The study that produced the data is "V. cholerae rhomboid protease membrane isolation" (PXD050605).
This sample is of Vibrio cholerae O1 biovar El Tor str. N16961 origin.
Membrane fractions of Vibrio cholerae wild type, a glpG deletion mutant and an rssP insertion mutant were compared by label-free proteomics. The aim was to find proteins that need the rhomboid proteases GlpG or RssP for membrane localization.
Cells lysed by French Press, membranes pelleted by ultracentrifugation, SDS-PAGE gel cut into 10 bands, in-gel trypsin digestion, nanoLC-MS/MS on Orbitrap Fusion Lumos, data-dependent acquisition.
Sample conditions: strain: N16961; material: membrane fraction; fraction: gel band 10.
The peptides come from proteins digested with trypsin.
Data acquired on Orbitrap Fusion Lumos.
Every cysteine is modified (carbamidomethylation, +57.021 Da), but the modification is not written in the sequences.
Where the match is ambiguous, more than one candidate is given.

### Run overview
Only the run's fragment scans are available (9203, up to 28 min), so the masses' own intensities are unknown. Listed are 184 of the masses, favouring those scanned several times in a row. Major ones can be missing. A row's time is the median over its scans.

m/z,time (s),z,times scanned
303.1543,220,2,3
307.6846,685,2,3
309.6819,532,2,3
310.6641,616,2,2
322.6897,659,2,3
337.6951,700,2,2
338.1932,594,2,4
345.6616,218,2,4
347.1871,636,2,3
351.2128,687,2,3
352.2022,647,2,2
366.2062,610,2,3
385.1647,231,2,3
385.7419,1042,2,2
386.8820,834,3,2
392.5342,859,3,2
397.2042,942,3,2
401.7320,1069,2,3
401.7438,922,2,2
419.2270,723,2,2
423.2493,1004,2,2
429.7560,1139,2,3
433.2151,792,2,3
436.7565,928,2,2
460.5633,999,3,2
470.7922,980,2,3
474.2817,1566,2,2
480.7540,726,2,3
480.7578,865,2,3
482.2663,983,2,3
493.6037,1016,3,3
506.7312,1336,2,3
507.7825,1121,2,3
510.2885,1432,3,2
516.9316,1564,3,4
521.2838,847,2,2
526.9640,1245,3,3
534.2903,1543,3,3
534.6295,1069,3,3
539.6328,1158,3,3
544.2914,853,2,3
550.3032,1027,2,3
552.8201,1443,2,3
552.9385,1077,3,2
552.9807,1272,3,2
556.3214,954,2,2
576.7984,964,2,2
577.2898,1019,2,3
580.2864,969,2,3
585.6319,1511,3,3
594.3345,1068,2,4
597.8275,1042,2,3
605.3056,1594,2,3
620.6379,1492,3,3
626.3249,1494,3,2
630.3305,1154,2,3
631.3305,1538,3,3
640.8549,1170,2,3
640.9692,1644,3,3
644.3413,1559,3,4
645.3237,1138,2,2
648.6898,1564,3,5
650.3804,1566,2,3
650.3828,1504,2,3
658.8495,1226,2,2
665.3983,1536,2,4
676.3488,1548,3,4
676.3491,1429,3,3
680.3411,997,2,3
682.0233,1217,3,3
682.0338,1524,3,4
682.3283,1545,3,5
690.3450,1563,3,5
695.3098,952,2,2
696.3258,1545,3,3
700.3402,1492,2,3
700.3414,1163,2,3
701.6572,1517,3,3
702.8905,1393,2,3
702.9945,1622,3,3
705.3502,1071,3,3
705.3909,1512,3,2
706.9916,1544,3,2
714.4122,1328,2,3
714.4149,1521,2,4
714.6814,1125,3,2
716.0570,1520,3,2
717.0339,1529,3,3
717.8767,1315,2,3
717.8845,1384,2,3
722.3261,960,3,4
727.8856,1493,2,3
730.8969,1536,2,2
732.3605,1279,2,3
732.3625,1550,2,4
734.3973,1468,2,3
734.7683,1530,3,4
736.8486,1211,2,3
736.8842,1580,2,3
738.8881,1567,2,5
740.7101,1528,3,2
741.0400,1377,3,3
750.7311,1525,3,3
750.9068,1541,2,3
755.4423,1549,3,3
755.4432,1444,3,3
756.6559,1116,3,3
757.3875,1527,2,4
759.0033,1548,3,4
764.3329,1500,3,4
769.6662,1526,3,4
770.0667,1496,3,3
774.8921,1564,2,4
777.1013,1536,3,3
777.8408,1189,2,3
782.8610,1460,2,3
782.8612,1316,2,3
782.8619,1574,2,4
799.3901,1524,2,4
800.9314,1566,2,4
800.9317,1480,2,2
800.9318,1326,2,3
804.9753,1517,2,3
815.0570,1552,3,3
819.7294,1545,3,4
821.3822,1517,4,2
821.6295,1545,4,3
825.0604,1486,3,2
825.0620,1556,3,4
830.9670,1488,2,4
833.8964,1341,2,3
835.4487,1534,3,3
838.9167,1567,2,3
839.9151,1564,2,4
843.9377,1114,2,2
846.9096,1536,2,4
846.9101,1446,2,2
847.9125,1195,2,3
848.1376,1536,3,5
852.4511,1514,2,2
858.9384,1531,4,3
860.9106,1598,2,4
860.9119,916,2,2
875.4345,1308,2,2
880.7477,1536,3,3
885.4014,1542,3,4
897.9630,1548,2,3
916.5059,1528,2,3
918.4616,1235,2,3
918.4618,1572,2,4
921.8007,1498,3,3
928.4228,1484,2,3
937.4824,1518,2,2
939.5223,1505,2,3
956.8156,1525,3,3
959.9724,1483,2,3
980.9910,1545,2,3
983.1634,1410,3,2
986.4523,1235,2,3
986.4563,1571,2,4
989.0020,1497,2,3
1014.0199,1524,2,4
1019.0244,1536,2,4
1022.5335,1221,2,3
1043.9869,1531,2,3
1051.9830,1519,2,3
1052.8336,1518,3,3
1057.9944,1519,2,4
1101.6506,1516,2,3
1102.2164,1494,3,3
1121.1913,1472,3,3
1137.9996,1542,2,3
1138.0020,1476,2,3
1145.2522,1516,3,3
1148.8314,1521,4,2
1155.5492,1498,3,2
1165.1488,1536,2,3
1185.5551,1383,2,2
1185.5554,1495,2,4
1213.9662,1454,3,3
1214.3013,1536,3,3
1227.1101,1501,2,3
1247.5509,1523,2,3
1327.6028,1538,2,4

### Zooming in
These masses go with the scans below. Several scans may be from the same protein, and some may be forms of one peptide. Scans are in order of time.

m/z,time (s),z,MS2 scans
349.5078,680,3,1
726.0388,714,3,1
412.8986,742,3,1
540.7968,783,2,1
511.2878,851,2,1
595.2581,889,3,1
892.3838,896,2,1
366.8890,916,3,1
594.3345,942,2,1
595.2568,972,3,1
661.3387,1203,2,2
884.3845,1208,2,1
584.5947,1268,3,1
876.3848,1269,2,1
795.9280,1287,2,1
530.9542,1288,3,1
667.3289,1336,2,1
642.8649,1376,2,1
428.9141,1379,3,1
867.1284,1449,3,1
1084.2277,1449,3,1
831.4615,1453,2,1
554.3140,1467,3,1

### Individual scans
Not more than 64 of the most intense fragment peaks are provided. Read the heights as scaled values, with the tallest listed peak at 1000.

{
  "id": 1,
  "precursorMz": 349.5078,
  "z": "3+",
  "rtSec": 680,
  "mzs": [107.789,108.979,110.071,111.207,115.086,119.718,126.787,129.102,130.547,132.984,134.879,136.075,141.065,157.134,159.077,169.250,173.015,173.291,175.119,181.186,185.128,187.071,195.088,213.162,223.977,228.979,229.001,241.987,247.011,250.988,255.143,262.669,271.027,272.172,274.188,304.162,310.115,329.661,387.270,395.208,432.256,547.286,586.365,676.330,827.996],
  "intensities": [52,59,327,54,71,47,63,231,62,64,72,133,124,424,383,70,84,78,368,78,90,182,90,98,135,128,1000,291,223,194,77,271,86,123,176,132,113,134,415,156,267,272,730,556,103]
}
Sequence: DAALEDKER
Confidence in the match: confident, 99%
From: Cell division protein FtsZ (ftsZ, Q9KPH1)
Assignments: {"159.077": "a2", "175.119": "y1", "187.071": "b2", "304.162": "y2", "329.661": "y5-H2O 2+", "395.208": "y6 2+", "432.256": "y3", "547.286": "y4", "676.330": "y5"}

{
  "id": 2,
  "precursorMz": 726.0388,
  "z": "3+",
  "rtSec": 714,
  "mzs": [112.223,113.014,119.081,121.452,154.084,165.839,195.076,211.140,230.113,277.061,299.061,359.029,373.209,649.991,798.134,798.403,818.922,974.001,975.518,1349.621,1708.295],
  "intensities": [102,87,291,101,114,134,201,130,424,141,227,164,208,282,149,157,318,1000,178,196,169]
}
Sequence: TQPAAAPSHSSASQSVAPKPEK
Confidence in the match: possible, 60%
Close rivals: something unlisted (possible, 40%)
From: Cell division protein FtsZ (ftsZ, Q9KPH1), if the peptide is right
Assignments: {"230.113": "b2", "373.209": "y3", "818.922": "y16 2+", "974.001": "y20 2+"}

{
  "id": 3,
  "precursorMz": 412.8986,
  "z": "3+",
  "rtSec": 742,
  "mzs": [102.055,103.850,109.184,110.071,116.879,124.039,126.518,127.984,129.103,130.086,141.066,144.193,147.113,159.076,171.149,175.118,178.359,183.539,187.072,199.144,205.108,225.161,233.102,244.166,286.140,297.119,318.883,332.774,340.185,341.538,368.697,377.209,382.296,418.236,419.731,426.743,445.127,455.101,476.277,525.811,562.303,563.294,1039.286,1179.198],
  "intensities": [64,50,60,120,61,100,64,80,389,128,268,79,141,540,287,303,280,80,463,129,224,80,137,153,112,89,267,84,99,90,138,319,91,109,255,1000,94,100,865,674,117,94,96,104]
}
Sequence: GEVVVGHEVRR
Confidence in the match: confident, 99%
From: Lipoprotein (VC_0132, Q9KVL0)
Assignments: {"102.055": "imm(E)", "110.071": "imm(H)", "159.076": "a2", "171.149": "internal VV-CO", "175.118": "y1", "187.072": "b2", "199.144": "internal VV", "286.140": "b3", "340.185": "y5-NH3 2+", "368.697": "y6-NH3 2+", "377.209": "y6 2+", "426.743": "y7 2+", "476.277": "y8 2+", "525.811": "y9 2+"}

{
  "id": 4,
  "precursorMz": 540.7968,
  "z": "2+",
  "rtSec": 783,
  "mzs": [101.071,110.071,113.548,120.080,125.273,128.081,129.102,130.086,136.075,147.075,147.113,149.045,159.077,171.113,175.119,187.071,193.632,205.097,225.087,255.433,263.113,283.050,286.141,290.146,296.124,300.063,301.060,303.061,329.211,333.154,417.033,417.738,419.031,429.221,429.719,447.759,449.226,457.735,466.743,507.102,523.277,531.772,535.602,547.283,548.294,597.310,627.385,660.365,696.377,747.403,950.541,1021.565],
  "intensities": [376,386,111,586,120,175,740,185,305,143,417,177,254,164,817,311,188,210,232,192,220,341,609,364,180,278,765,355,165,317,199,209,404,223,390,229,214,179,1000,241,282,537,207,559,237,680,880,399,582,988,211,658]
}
Compared with scan 3, this peptide measures about 156.09 Da lighter. Recurring here: that scan's b2, b3 and y1. Moved by the same mass, divided by the ion's charge: that scan's y9 2+ to 447.759 (y8 2+ here).
Sequence: GEVVVGHEVR
Confidence in the match: probable, 90%
From: Lipoprotein (VC_0132, Q9KVL0)
Assignments: {"110.071": "imm(H)", "159.077": "a2", "175.119": "y1", "187.071": "b2", "286.141": "b3", "447.759": "y8 2+", "597.310": "y5", "696.377": "y6"}

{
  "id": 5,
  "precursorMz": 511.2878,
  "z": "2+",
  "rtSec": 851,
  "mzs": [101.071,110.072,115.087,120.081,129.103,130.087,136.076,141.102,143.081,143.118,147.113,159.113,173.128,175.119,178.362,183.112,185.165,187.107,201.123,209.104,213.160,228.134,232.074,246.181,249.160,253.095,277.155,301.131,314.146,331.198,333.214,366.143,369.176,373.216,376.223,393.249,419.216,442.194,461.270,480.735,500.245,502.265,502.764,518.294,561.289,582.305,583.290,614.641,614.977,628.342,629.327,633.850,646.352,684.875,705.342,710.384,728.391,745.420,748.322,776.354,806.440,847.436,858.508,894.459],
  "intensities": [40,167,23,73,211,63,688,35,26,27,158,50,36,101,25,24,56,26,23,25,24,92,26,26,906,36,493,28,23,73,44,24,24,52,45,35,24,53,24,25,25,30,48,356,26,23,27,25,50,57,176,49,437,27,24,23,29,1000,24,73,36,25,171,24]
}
Sequence: YLVQGQSVK
Confidence in the match: confident, 99%
From: Thiol:disulfide interchange protein DsbA (dsbA, P32557)
Assignments: {"101.071": "imm(Q)", "129.103": "y1-H2O", "130.087": "y1-NH3", "136.076": "imm(Y)", "147.113": "y1", "159.113": "internal SV-CO", "185.165": "internal LV-CO", "187.107": "internal SV", "213.160": "internal LV", "228.134": "internal VQ", "246.181": "y2", "249.160": "a2", "277.155": "b2", "314.146": "internal QGQ", "333.214": "y3", "373.216": "y7 2+", "376.223": "b3", "461.270": "y4", "518.294": "y5", "628.342": "y6-H2O", "629.327": "y6-NH3", "646.352": "y6", "728.391": "y7-NH3", "745.420": "y7", "858.508": "y8"}

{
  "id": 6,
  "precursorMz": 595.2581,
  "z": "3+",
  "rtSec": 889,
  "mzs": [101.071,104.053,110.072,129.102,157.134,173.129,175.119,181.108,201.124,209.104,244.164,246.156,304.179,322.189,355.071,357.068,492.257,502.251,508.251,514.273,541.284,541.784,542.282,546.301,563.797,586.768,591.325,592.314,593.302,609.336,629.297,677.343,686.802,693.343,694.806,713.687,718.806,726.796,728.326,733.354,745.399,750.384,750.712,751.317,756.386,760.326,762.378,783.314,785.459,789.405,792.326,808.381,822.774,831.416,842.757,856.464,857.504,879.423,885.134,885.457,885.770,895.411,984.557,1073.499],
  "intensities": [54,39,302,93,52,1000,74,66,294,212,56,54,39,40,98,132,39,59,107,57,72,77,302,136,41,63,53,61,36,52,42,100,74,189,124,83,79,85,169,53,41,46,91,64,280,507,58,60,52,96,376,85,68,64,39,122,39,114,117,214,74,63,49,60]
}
Sequence: TVM[+15.9949]SEM[+15.9949]GHAMMGSGVAR
Confidence in the match: probable, 95%
From: Cell division protein FtsZ (ftsZ, Q9KPH1)
Assignments: {"104.053": "imm(M)", "110.072": "imm(H)", "173.129": "a2", "175.119": "y1", "201.124": "b2", "246.156": "y2", "546.301": "y6", "677.343": "y7", "718.806": "y14 2+", "760.326": "y15-CH4SO 2+", "783.314": "y15-H2O 2+", "792.326": "y15 2+", "808.381": "y8", "879.423": "y9", "1073.499": "y11"}

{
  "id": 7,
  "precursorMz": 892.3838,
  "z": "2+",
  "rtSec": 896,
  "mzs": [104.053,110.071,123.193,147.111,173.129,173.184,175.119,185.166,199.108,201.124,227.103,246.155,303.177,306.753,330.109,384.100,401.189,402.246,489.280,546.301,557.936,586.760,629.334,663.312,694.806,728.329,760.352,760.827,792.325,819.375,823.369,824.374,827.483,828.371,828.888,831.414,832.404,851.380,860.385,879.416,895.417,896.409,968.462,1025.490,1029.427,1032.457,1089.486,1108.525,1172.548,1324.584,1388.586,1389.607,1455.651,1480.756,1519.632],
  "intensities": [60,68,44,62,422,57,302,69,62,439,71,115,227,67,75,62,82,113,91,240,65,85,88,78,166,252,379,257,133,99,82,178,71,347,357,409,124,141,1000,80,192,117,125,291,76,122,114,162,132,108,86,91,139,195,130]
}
Same neutral mass as scan 6, in a different charge state and at about the same time. A modification may sit on another residue here, which would move the fragments between the two sites. The peaks in common include that scan's b2, y1, y2, y6 and y15 2+.
Sequence: TVMSEM[+15.9949]GHAM[+15.9949]MGSGVAR
Confidence in the match: possible, 55%
Close rivals: TVMSEM[+15.9949]GHAMM[+15.9949]GSGVAR (possible, 40%)
From: Cell division protein FtsZ (ftsZ, Q9KPH1)
Assignments (top candidate): {"104.053": "imm(M)", "110.071": "imm(H)", "173.129": "a2", "175.119": "y1", "201.124": "b2", "246.155": "y2", "401.189": "b4-H2O", "402.246": "y4", "489.280": "y5", "546.301": "y6", "792.325": "y15 2+", "824.374": "y8", "831.414": "y9-CH4SO", "860.385": "p-CH4SO 2+", "895.417": "y9", "1025.490": "y11-CH4SO", "1032.457": "y10", "1089.486": "y11"}

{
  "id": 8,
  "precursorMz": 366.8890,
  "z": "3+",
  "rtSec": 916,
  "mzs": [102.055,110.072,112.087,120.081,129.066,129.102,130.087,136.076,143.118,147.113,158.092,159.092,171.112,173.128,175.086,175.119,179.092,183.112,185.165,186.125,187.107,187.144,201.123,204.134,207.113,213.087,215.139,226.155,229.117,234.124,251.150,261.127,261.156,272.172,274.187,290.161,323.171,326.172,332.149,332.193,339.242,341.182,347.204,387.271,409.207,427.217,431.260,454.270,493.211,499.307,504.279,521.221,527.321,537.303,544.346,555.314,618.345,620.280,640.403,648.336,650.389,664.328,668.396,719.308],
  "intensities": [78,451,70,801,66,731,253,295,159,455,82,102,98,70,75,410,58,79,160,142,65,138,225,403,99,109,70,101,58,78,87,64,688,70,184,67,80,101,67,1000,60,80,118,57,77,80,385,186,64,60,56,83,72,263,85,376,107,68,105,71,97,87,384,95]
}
Sequence: KPDITLVAGGK
Confidence in the match: confident, 99%
From: Cell division protein FtsZ (ftsZ, Q9KPH1)
Assignments: {"129.066": "internal AG", "129.102": "y1-H2O", "130.087": "y1-NH3", "143.118": "internal VA-CO", "147.113": "y1", "171.112": "internal VA", "186.125": "y2-H2O", "187.107": "y2-NH3", "187.144": "internal IT-CO", "201.123": "internal DI-CO", "204.134": "y2", "213.087": "internal PD", "215.139": "internal IT", "226.155": "b2", "229.117": "internal DI", "261.156": "y3", "323.171": "b3-H2O", "326.172": "internal PDI", "332.193": "y4", "341.182": "b3", "427.217": "internal PDIT", "431.260": "y5", "454.270": "b4", "527.321": "y6-NH3", "537.303": "b5-H2O", "544.346": "y6", "555.314": "b5", "640.403": "a6", "650.389": "b6-H2O", "668.396": "b6"}

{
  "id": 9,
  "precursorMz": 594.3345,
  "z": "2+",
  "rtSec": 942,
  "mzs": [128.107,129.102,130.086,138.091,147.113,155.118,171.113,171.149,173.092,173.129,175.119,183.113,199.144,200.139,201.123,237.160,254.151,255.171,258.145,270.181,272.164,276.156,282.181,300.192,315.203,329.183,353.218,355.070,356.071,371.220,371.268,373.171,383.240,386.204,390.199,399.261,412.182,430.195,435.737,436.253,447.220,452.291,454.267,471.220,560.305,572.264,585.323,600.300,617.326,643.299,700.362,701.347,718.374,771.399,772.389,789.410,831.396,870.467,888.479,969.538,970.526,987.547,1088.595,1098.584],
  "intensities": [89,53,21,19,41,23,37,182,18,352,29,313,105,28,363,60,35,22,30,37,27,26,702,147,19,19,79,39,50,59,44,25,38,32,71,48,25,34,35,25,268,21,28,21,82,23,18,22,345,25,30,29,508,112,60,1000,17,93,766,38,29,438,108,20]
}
Sequence: VTVVATGIGNEK
Confidence in the match: confident, 99%
From: Cell division protein FtsZ (ftsZ, Q9KPH1)
Assignments: {"129.102": "y1-H2O", "130.086": "y1-NH3", "147.113": "y1", "171.113": "internal VA", "171.149": "internal VV-CO", "173.092": "internal AT", "173.129": "a2", "183.113": "b2-H2O", "199.144": "internal VV", "201.123": "b2", "258.145": "y2-H2O", "270.181": "internal VVA", "276.156": "y2", "282.181": "b3-H2O", "300.192": "b3", "329.183": "internal VATG", "371.268": "a4", "373.171": "y3-NH3", "386.204": "y8-H2O 2+", "390.199": "y3", "399.261": "b4", "430.195": "y4-NH3", "435.737": "y9-H2O 2+", "447.220": "y4", "452.291": "b5-H2O", "560.305": "y5", "600.300": "y6-NH3", "617.326": "y6", "700.362": "y7-H2O", "701.347": "y7-NH3", "718.374": "y7", "771.399": "y8-H2O", "772.389": "y8-NH3", "789.410": "y8", "870.467": "y9-H2O", "888.479": "y9", "969.538": "y10-H2O", "970.526": "y10-NH3", "987.547": "y10", "1088.595": "y11"}

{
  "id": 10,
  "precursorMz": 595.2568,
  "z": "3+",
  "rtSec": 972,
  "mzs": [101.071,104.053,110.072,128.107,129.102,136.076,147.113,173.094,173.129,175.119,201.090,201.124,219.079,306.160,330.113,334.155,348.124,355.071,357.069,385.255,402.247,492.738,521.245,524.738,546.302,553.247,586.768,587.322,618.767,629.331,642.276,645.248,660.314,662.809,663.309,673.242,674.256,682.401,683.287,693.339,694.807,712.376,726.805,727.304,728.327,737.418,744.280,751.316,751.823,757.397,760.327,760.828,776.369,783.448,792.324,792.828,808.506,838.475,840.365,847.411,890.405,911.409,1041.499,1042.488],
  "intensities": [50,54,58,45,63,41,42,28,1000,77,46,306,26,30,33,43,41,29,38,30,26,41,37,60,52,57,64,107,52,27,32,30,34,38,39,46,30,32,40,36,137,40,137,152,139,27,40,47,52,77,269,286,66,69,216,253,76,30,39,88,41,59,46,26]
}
The same precursor as scan 6. A modification may sit on another residue here, which would move the fragments between the two sites. Recurring here: scan 6's b2, y1, y6 and y15 2+.
Sequence: TVMSEMGHAM[+15.9949]M[+15.9949]GSGVAR
Confidence in the match: confident, 99%
From: Cell division protein FtsZ (ftsZ, Q9KPH1)
Assignments: {"104.053": "imm(M)", "110.072": "imm(H)", "173.129": "a2", "175.119": "y1", "201.124": "b2", "219.079": "internal MS", "330.113": "internal MSE-H2O", "348.124": "internal MSE", "402.247": "y4", "492.738": "y10-CH4SO 2+", "521.245": "y11-CH4SO 2+", "524.738": "y10 2+", "546.302": "y6", "553.247": "y11 2+", "586.768": "y12-CH4SO 2+", "618.767": "y12 2+", "683.287": "y13 2+", "693.339": "y7", "694.807": "y14-CH4SO 2+", "726.805": "y14 2+", "727.304": "y14 2+ iso1", "760.327": "y15-CH4SO 2+", "760.828": "y15-CH4SO 2+ iso1", "776.369": "y8-CH4SO", "792.324": "y15 2+", "792.828": "y15 2+ iso1", "840.365": "y8", "847.411": "y9-CH4SO", "911.409": "y9"}

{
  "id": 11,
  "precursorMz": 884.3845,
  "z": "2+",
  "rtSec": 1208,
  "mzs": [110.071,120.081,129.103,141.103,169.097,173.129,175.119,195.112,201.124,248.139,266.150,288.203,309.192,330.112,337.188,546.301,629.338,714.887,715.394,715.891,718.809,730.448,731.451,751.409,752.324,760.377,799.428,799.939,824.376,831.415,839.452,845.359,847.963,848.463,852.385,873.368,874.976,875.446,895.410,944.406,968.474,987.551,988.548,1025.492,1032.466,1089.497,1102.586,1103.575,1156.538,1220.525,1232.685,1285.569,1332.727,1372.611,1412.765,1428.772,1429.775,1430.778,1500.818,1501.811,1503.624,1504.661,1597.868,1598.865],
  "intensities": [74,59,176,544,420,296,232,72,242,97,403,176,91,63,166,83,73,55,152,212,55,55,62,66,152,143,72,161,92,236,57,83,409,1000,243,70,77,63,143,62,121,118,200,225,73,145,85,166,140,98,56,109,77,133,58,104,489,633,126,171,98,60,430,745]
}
Sequence: TVMSEMGHAM[+15.9949]MGSGVAR
Confidence in the match: possible, 45%
Close rivals: TVMSEMGHAMM[+15.9949]GSGVAR (possible, 45%)
From: Cell division protein FtsZ (ftsZ, Q9KPH1)
Assignments (top candidate): {"110.071": "imm(H)", "173.129": "a2", "175.119": "y1", "201.124": "b2", "546.301": "y6", "718.809": "y14 2+", "760.377": "y8-CH4SO", "824.376": "y8", "831.415": "y9-CH4SO", "852.385": "p-CH4SO 2+", "873.368": "b8", "895.410": "y9", "944.406": "b9", "968.474": "y10-CH4SO", "1025.492": "y11-CH4SO", "1032.466": "y10", "1089.497": "y11", "1156.538": "y12-CH4SO", "1220.525": "y12", "1372.611": "y14-CH4SO"}
Probably mixed in: APPAPTKDQELLSEIR [z=2] - b2 169.097, b3 266.150, y2 288.203, b4 337.188, y6 730.448, y8 987.551, y12 1428.772

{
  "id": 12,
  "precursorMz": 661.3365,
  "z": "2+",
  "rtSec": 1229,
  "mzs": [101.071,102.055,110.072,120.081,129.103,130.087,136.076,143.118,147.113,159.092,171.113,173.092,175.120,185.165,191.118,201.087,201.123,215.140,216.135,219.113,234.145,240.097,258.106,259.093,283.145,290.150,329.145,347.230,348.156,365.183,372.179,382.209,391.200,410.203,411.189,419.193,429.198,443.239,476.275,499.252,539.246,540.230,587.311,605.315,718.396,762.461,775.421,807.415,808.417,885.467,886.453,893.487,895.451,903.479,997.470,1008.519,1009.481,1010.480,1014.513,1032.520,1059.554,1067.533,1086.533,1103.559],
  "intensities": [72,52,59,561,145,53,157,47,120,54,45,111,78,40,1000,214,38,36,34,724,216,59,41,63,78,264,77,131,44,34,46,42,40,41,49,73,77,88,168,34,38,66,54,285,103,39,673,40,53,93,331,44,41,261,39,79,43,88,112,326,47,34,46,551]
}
Sequence: AFAEQGIEELSK
Confidence in the match: confident, 99%
From: Cell division protein FtsZ (ftsZ, Q9KPH1)
Assignments: {"101.071": "imm(Q)", "102.055": "imm(E)", "120.081": "imm(F)", "129.103": "y1-H2O", "130.087": "y1-NH3", "143.118": "internal GI-CO", "147.113": "y1", "171.113": "internal GI", "173.092": "internal AE-CO", "191.118": "a2", "201.087": "internal AE", "201.123": "internal LS", "216.135": "y2-H2O", "219.113": "b2", "234.145": "y2", "259.093": "internal EE", "290.150": "b3", "329.145": "internal AEQ", "347.230": "y3", "348.156": "internal FAE", "372.179": "internal IEE", "391.200": "a4", "419.193": "b4", "429.198": "internal GIEE", "443.239": "y8-H2O 2+", "476.275": "y4", "605.315": "y5", "718.396": "y6", "775.421": "y7", "885.467": "y8-H2O", "886.453": "y8-NH3", "903.479": "y8", "1014.513": "y9-H2O", "1032.520": "y9", "1086.533": "y10-NH3", "1103.559": "y10"}

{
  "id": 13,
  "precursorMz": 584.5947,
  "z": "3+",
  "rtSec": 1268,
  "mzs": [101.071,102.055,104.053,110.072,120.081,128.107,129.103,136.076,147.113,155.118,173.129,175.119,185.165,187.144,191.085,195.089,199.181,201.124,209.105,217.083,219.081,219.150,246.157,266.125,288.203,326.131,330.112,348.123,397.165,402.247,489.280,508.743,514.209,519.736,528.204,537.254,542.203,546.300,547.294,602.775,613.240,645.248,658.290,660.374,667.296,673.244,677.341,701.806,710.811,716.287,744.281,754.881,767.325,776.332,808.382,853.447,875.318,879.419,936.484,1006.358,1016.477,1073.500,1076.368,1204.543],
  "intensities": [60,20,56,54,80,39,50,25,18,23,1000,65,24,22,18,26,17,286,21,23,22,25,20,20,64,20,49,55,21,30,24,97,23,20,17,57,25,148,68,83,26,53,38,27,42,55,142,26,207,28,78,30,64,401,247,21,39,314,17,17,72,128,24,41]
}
Compared with scan 10, this peptide measures about 31.99 Da lighter. Recurring here: scan 10's b2, y1, y4 and y6. Shifted by that mass, divided by the ion's charge: that scan's y8 to 808.382, y9 to 879.419, y10 2+ to 508.743, y11 2+ to 537.254, y12 2+ to 602.775.
Sequence: TVMSEMGHAMMGSGVAR
Confidence in the match: confident, 99%
From: Cell division protein FtsZ (ftsZ, Q9KPH1)
Assignments: {"102.055": "imm(E)", "104.053": "imm(M)", "110.072": "imm(H)", "173.129": "a2", "175.119": "y1", "191.085": "internal MS-CO", "195.089": "internal GH", "201.124": "b2", "209.105": "internal HA", "217.083": "internal SE", "219.081": "internal MS", "246.157": "y2", "266.125": "internal GHA", "326.131": "internal MGH", "330.112": "internal MSE-H2O", "348.123": "internal MSE", "397.165": "internal MGHA", "402.247": "y4", "489.280": "y5", "508.743": "y10 2+", "537.254": "y11 2+", "546.300": "y6", "602.775": "y12 2+", "658.290": "y13-H2O 2+", "667.296": "y13 2+", "677.341": "y7", "701.806": "y14-H2O 2+", "710.811": "y14 2+", "767.325": "y15-H2O 2+", "776.332": "y15 2+", "808.382": "y8", "879.419": "y9", "1016.477": "y10", "1073.500": "y11", "1204.543": "y12"}

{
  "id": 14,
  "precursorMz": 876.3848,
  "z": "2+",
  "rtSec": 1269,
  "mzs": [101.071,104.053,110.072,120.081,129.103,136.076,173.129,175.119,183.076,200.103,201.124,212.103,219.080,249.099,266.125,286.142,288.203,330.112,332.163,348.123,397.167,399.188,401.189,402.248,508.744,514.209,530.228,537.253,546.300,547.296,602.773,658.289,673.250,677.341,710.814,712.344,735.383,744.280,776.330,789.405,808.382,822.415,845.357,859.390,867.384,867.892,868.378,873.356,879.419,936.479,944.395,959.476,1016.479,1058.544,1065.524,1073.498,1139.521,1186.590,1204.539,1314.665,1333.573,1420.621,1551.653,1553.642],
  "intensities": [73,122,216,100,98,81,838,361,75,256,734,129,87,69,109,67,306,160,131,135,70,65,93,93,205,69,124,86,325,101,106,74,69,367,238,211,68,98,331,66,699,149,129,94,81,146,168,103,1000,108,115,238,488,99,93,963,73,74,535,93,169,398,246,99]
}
Same neutral mass as scan 13, in a different charge state and at about the same time. Recurring here: scan 13's y10, y10 2+, y11, y11 2+, y12, y12 2+, y14 2+ and y15 2+.
Sequence: TVMSEMGHAMMGSGVAR
Confidence in the match: confident, 99%
From: Cell division protein FtsZ (ftsZ, Q9KPH1)
Assignments: {"104.053": "imm(M)", "110.072": "imm(H)", "173.129": "a2", "175.119": "y1", "201.124": "b2", "219.080": "internal MS", "266.125": "internal GHA", "330.112": "internal MSE-H2O", "332.163": "b3", "348.123": "internal MSE", "397.167": "internal MGHA", "401.189": "b4-H2O", "402.248": "y4", "508.744": "y10 2+", "530.228": "b5-H2O", "537.253": "y11 2+", "546.300": "y6", "602.773": "y12 2+", "658.289": "y13-H2O 2+", "677.341": "y7", "710.814": "y14 2+", "776.330": "y15 2+", "808.382": "y8", "867.384": "p-H2O 2+", "867.892": "p-H2O 2+ iso1", "873.356": "b8", "879.419": "y9", "944.395": "b9", "1016.479": "y10", "1073.498": "y11", "1204.539": "y12", "1333.573": "y13", "1420.621": "y14", "1551.653": "y15"}

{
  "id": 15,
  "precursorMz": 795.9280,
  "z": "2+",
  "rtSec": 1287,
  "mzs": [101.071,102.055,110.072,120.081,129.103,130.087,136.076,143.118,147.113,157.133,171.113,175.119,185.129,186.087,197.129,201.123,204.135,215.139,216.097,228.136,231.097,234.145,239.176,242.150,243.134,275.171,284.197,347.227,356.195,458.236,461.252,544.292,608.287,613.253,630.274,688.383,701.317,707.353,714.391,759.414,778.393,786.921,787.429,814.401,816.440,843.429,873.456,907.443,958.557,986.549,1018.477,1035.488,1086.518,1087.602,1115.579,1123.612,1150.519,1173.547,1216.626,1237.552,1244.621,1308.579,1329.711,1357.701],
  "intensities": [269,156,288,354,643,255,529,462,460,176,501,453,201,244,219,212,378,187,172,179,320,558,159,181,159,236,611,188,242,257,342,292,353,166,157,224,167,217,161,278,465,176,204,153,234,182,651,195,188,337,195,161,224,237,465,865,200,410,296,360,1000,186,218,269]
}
Relative to scan 12, this peptide measures about 269.18 Da heavier. The peaks in common include scan 12's y1, y2 and y3. Shifted by that mass: scan 12's b4 to 688.383 (b6 here).
Sequence: RLAFAEQGIEELSK
Confidence in the match: confident, 99%
From: Cell division protein FtsZ (ftsZ, Q9KPH1)
Assignments: {"101.071": "imm(Q)", "102.055": "imm(E)", "120.081": "imm(F)", "129.103": "y1-H2O", "130.087": "y1-NH3", "147.113": "y1", "234.145": "y2", "347.227": "y3", "688.383": "b6", "786.921": "p-H2O 2+", "787.429": "p-NH3 2+", "816.440": "b7", "873.456": "b8", "986.549": "b9", "1086.518": "y10-NH3", "1115.579": "b10", "1216.626": "a11", "1244.621": "b11", "1329.711": "a12", "1357.701": "b12"}

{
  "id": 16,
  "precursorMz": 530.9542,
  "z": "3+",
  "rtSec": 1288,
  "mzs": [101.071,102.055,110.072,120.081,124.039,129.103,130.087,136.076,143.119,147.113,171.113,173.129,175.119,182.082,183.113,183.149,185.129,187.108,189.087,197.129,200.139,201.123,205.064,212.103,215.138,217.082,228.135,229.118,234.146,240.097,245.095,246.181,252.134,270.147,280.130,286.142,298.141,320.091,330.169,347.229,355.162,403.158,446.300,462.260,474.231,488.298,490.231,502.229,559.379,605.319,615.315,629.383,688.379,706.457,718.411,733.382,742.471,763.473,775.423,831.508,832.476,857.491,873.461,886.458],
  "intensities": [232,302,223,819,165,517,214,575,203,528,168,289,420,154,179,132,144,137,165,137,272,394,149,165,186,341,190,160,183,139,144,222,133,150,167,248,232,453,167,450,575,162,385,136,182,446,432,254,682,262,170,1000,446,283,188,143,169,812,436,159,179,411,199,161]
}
The same neutral mass as scan 15, at another charge and at about the same time. Shared peaks include scan 15's b6, b8, y1, y2 and y3.
Sequence: RLAFAEQGIEELSK
Confidence in the match: confident, 99%
From: Cell division protein FtsZ (ftsZ, Q9KPH1)
Assignments: {"101.071": "imm(Q)", "102.055": "imm(E)", "120.081": "imm(F)", "129.103": "y1-H2O", "130.087": "y1-NH3", "147.113": "y1", "234.146": "y2", "330.169": "internal ELS", "347.229": "y3", "488.298": "b4", "605.319": "y5", "688.379": "b6", "718.411": "y6", "775.423": "y7", "873.461": "b8", "886.458": "y8-NH3"}

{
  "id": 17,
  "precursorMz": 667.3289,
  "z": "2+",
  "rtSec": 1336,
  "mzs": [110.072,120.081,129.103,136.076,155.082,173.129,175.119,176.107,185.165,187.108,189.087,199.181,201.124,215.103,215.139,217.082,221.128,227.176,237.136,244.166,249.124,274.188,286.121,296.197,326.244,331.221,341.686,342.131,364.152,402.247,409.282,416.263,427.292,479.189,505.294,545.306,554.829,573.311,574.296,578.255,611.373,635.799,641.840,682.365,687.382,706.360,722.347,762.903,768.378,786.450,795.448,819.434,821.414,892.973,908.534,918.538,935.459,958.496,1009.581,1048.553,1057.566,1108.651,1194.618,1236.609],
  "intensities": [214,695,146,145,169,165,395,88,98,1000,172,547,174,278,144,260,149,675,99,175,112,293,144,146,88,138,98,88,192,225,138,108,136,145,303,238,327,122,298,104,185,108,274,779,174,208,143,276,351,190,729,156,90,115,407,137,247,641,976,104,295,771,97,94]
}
Sequence: PGMINVDFADVR
Confidence in the match: probable, 90%
From: Cell division protein FtsZ (ftsZ, Q9KPH1)
Assignments: {"120.081": "imm(F)", "155.082": "b2", "175.119": "y1", "274.188": "y2", "286.121": "b3", "722.347": "y6", "821.414": "y7", "935.459": "y8", "1048.553": "y9", "1236.609": "y11"}

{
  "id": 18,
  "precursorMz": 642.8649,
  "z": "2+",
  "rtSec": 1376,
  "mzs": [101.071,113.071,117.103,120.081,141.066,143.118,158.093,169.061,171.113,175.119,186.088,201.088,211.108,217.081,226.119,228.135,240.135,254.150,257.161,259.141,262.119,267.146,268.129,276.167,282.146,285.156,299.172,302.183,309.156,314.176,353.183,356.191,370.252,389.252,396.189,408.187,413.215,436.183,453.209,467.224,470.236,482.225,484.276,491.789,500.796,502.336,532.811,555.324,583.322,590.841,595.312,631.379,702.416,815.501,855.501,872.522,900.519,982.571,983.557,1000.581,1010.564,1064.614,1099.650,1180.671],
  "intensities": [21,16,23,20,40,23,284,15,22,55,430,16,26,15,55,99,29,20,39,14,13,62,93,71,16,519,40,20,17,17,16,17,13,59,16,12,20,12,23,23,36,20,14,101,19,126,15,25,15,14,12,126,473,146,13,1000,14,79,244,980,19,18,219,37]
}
Sequence: NAVQGIAELITR
Confidence in the match: confident, 99%
From: Cell division protein FtsZ (ftsZ, Q9KPH1)
Assignments: {"101.071": "imm(Q)", "143.118": "internal AV-CO", "158.093": "a2", "169.061": "b2-NH3", "171.113": "internal AV", "175.119": "y1", "186.088": "b2", "201.088": "internal AE", "228.135": "internal VQ", "257.161": "a3", "259.141": "y2-NH3", "267.146": "b3-H2O", "268.129": "b3-NH3", "276.167": "y2", "285.156": "b3", "299.172": "internal AVQ", "356.191": "internal AVQG", "389.252": "y3", "396.189": "b4-NH3", "413.215": "b4", "453.209": "b5-NH3", "470.236": "b5", "491.789": "y9-H2O 2+", "500.796": "y9 2+", "502.336": "y4", "555.324": "a6", "583.322": "b6", "631.379": "y5", "702.416": "y6", "815.501": "y7", "855.501": "y8-NH3", "872.522": "y8", "982.571": "y9-H2O", "983.557": "y9-NH3", "1000.581": "y9", "1099.650": "y10"}

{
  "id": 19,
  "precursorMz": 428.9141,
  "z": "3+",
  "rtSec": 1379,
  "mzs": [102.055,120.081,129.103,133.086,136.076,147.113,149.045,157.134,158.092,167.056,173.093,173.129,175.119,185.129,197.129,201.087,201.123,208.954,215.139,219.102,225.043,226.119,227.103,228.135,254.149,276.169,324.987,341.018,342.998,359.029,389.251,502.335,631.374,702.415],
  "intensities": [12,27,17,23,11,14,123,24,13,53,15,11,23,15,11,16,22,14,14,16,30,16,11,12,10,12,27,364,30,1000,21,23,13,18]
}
Same neutral mass as scan 18, at another charge and at about the same time. Shared peaks include that scan's y1, y2, y3, y4, y5 and y6.
Sequence: NAVQGIAELITR
Confidence in the match: probable, 90%
From: Cell division protein FtsZ (ftsZ, Q9KPH1)
Assignments: {"102.055": "imm(E)", "158.092": "a2", "175.119": "y1", "276.169": "y2", "389.251": "y3", "502.335": "y4", "631.374": "y5", "702.415": "y6"}

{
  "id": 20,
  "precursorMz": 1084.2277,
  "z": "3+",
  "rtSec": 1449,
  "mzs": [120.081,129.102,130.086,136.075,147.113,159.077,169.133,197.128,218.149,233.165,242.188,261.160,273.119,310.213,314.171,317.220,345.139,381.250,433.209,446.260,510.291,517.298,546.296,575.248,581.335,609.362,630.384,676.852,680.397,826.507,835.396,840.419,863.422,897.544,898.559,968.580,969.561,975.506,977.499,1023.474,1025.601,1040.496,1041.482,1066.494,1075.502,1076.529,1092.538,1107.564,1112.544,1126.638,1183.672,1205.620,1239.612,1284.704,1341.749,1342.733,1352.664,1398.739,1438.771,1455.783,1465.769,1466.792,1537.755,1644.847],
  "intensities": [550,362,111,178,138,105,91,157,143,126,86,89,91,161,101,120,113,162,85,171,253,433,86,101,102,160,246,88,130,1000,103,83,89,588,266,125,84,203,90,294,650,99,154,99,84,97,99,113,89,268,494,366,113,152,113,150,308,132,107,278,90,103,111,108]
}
Sequence: IKEFLTGADMVFIAAGMGGGTGTGAAPVIAEVAK
Confidence in the match: probable, 90%
From: Cell division protein FtsZ (ftsZ, Q9KPH1)
Assignments: {"120.081": "imm(F)", "129.102": "y1-H2O", "130.086": "y1-NH3", "147.113": "y1", "159.077": "internal TG", "169.133": "internal PV-CO", "197.128": "internal PV", "218.149": "y2", "233.165": "internal FL-CO", "242.188": "b2", "261.160": "internal FL", "273.119": "internal GGGT", "310.213": "internal PVI", "314.171": "internal IAE", "317.220": "y3", "345.139": "internal TGAD", "381.250": "internal APVI", "446.260": "y4", "510.291": "internal PVIAE", "517.298": "y5", "609.362": "internal PVIAEV", "630.384": "y6", "676.852": "b12 2+", "826.507": "y8", "897.544": "y9", "968.580": "y10", "975.506": "b9", "1025.601": "y11", "1126.638": "y12", "1183.672": "y13", "1205.620": "b11", "1284.704": "y14", "1341.749": "y15", "1398.739": "y16", "1438.771": "y17-NH3", "1455.783": "y17", "1465.769": "b13"}

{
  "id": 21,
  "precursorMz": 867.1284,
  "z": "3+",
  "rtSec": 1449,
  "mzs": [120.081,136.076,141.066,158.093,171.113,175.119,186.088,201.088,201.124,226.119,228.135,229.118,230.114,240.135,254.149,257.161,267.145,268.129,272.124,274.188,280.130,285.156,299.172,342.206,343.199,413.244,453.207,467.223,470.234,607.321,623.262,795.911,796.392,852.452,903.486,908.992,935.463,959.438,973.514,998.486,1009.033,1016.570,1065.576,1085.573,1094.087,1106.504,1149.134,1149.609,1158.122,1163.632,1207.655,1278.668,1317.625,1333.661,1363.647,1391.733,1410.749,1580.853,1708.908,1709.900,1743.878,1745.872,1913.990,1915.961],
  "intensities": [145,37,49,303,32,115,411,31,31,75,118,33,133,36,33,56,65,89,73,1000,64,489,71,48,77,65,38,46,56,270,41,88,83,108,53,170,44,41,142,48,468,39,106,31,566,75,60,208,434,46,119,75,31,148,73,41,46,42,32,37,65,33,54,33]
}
Compared with scan 17, this peptide measures about 1265.72 Da heavier. Shared peaks include that scan's y1, y2 and y8.
Sequence: NAVQGIAELITRPGMINVDFADVR
Confidence in the match: confident, 99%
From: Cell division protein FtsZ (ftsZ, Q9KPH1)
Assignments: {"120.081": "imm(F)", "158.093": "a2", "171.113": "internal AV", "175.119": "y1", "186.088": "b2", "201.088": "internal AE", "228.135": "internal VQ", "257.161": "a3", "267.145": "b3-H2O", "268.129": "b3-NH3", "274.188": "y2", "285.156": "b3", "299.172": "internal AVQ", "453.207": "b5-NH3", "470.234": "b5", "607.321": "y5", "795.911": "y14 2+", "852.452": "y15 2+", "908.992": "y16 2+", "935.463": "y8", "973.514": "y17 2+", "1009.033": "y18 2+", "1065.576": "y19 2+", "1085.573": "y20-NH3 2+", "1094.087": "y20 2+", "1149.609": "y21-NH3 2+", "1158.122": "y21 2+", "1207.655": "y22 2+", "1333.661": "y12"}

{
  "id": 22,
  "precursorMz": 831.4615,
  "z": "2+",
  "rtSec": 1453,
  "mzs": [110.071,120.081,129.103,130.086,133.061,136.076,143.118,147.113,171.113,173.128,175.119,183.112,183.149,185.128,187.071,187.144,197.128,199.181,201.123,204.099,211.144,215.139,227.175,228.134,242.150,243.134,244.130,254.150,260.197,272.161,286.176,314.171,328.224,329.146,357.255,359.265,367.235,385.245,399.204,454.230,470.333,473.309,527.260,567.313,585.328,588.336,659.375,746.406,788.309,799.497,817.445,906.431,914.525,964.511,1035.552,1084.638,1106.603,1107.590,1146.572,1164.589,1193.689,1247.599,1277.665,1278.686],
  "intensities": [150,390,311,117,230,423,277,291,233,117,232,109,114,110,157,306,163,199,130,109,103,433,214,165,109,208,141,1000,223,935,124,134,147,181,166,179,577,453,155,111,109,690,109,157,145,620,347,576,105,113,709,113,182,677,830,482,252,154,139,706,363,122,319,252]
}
Sequence: GITLLEAFASAN[+0.9840]NVLK
Confidence in the match: probable, 90%
Close rivals: GITLLEAFASANN[+0.9840]VLK (unlikely, 5%)
From: Cell division protein FtsZ (ftsZ, Q9KPH1)
Assignments (top candidate): {"120.081": "imm(F)", "129.103": "y1-H2O", "130.086": "y1-NH3", "143.118": "a2", "147.113": "y1", "171.113": "b2", "187.071": "internal AN[+0.9840]", "187.144": "internal IT-CO", "197.128": "internal IT-H2O", "199.181": "internal LL-CO", "215.139": "internal IT", "227.175": "internal LL", "243.134": "internal LE", "254.150": "b3-H2O", "260.197": "y2", "272.161": "b3", "314.171": "internal LEA", "328.224": "internal ITL", "329.146": "internal N[+0.9840]NV", "359.265": "y3", "367.235": "b4-H2O", "385.245": "b4", "473.309": "y4", "588.336": "y5", "659.375": "y6", "746.406": "y7", "817.445": "y8", "964.511": "y9", "1035.552": "y10", "1146.572": "y11-H2O", "1164.589": "y11", "1277.665": "y12"}

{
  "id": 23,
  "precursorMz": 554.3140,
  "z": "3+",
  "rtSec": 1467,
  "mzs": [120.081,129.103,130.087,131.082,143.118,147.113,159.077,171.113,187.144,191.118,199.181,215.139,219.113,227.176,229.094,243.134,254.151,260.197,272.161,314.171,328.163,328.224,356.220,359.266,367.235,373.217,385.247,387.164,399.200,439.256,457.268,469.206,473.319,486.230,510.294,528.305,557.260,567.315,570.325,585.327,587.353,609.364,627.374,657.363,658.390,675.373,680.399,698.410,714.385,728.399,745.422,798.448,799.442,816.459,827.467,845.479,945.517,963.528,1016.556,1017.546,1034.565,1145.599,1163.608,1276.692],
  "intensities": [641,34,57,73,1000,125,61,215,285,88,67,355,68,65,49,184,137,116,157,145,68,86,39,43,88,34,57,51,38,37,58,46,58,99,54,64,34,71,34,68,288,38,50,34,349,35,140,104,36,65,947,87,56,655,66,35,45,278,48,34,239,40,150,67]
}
Against scan 22, the neutral mass is about 0.99 Da lighter. Recurring here: scan 22's b2, b3, b4, y1, y2 and y3. Shifted by that mass: that scan's y5 to 587.353, y6 to 658.390, y7 to 745.422, y8 to 816.459, y9 to 963.528.
Sequence: GITLLEAFASANNVLK
Confidence in the match: confident, 99%
From: Cell division protein FtsZ (ftsZ, Q9KPH1)
Assignments: {"120.081": "imm(F)", "129.103": "y1-H2O", "130.087": "y1-NH3", "131.082": "internal AS-CO", "143.118": "a2", "147.113": "y1", "159.077": "internal AS", "171.113": "b2", "187.144": "internal IT-CO", "191.118": "internal AF-CO", "199.181": "internal LL-CO", "215.139": "internal IT", "219.113": "internal AF", "227.176": "internal LL", "229.094": "internal NN", "243.134": "internal LE", "254.151": "b3-H2O", "260.197": "y2", "272.161": "b3", "314.171": "internal LEA", "328.163": "internal NNV", "328.224": "internal ITL", "356.220": "internal LLE", "359.266": "y3", "367.235": "b4-H2O", "373.217": "y7 2+", "385.247": "b4", "387.164": "internal SANN", "399.200": "internal ANNV", "457.268": "internal TLLE", "570.325": "y5-NH3", "587.353": "y5", "609.364": "b6-H2O", "627.374": "b6", "658.390": "y6", "680.399": "b7-H2O", "698.410": "b7", "728.399": "y7-NH3", "745.422": "y7", "798.448": "y8-H2O", "816.459": "y8", "827.467": "b8-H2O", "845.479": "b8", "945.517": "y9-H2O", "963.528": "y9", "1016.556": "y10-H2O", "1017.546": "y10-NH3", "1034.565": "y10", "1145.599": "y11-H2O", "1163.608": "y11", "1276.692": "y12"}

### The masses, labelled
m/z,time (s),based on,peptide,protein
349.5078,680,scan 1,DAALEDKER,ftsZ
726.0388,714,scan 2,TQPAAAPSHSSASQSVAPKPEK (uncertain),"ftsZ, if the peptide is right"
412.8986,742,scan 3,GEVVVGHEVRR,Lipoprotein (Q9KVL0)
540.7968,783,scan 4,GEVVVGHEVR,Lipoprotein (Q9KVL0)
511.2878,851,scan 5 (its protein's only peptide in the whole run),YLVQGQSVK,dsbA (rests on one peptide)
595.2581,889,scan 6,TVM[+15.9949]SEM[+15.9949]GHAMMGSGVAR,ftsZ
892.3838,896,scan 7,TVMSEM[+15.9949]GHAM[+15.9949]MGSGVAR (site uncertain),ftsZ
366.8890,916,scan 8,KPDITLVAGGK,ftsZ
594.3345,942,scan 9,VTVVATGIGNEK,ftsZ
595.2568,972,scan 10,TVMSEMGHAM[+15.9949]M[+15.9949]GSGVAR,ftsZ
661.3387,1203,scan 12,AFAEQGIEELSK,ftsZ
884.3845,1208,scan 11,TVMSEMGHAM[+15.9949]MGSGVAR (site uncertain),ftsZ
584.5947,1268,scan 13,TVMSEMGHAMMGSGVAR,ftsZ
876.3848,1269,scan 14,TVMSEMGHAMMGSGVAR,ftsZ
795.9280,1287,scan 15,RLAFAEQGIEELSK,ftsZ
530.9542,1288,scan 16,RLAFAEQGIEELSK,ftsZ
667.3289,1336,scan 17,PGMINVDFADVR,ftsZ
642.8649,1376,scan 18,NAVQGIAELITR,ftsZ
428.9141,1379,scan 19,NAVQGIAELITR,ftsZ
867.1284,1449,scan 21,NAVQGIAELITRPGMINVDFADVR,ftsZ
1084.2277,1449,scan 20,IKEFLTGADMVFIAAGMGGGTGTGAAPVIAEVAK,ftsZ
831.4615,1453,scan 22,GITLLEAFASAN[+0.9840]NVLK (site uncertain),ftsZ
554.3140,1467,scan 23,GITLLEAFASANNVLK,ftsZ

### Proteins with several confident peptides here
- Scans 1, 6, 7, 8, 9, 10, 11, 12, 13, 14, 15, 16, 17, 18, 19, 20, 21, 22 and 23: 11 peptides of Cell division protein FtsZ (ftsZ, Q9KPH1). These scans cover residues 80-122, 143-156, 176-232 and 309-331 of its 398 residues. Scan 2 may belong here too.
- Scans 3 and 4: 2 peptides of Lipoprotein (VC_0132, Q9KVL0). These scans cover residues 53-63 of its 514 residues.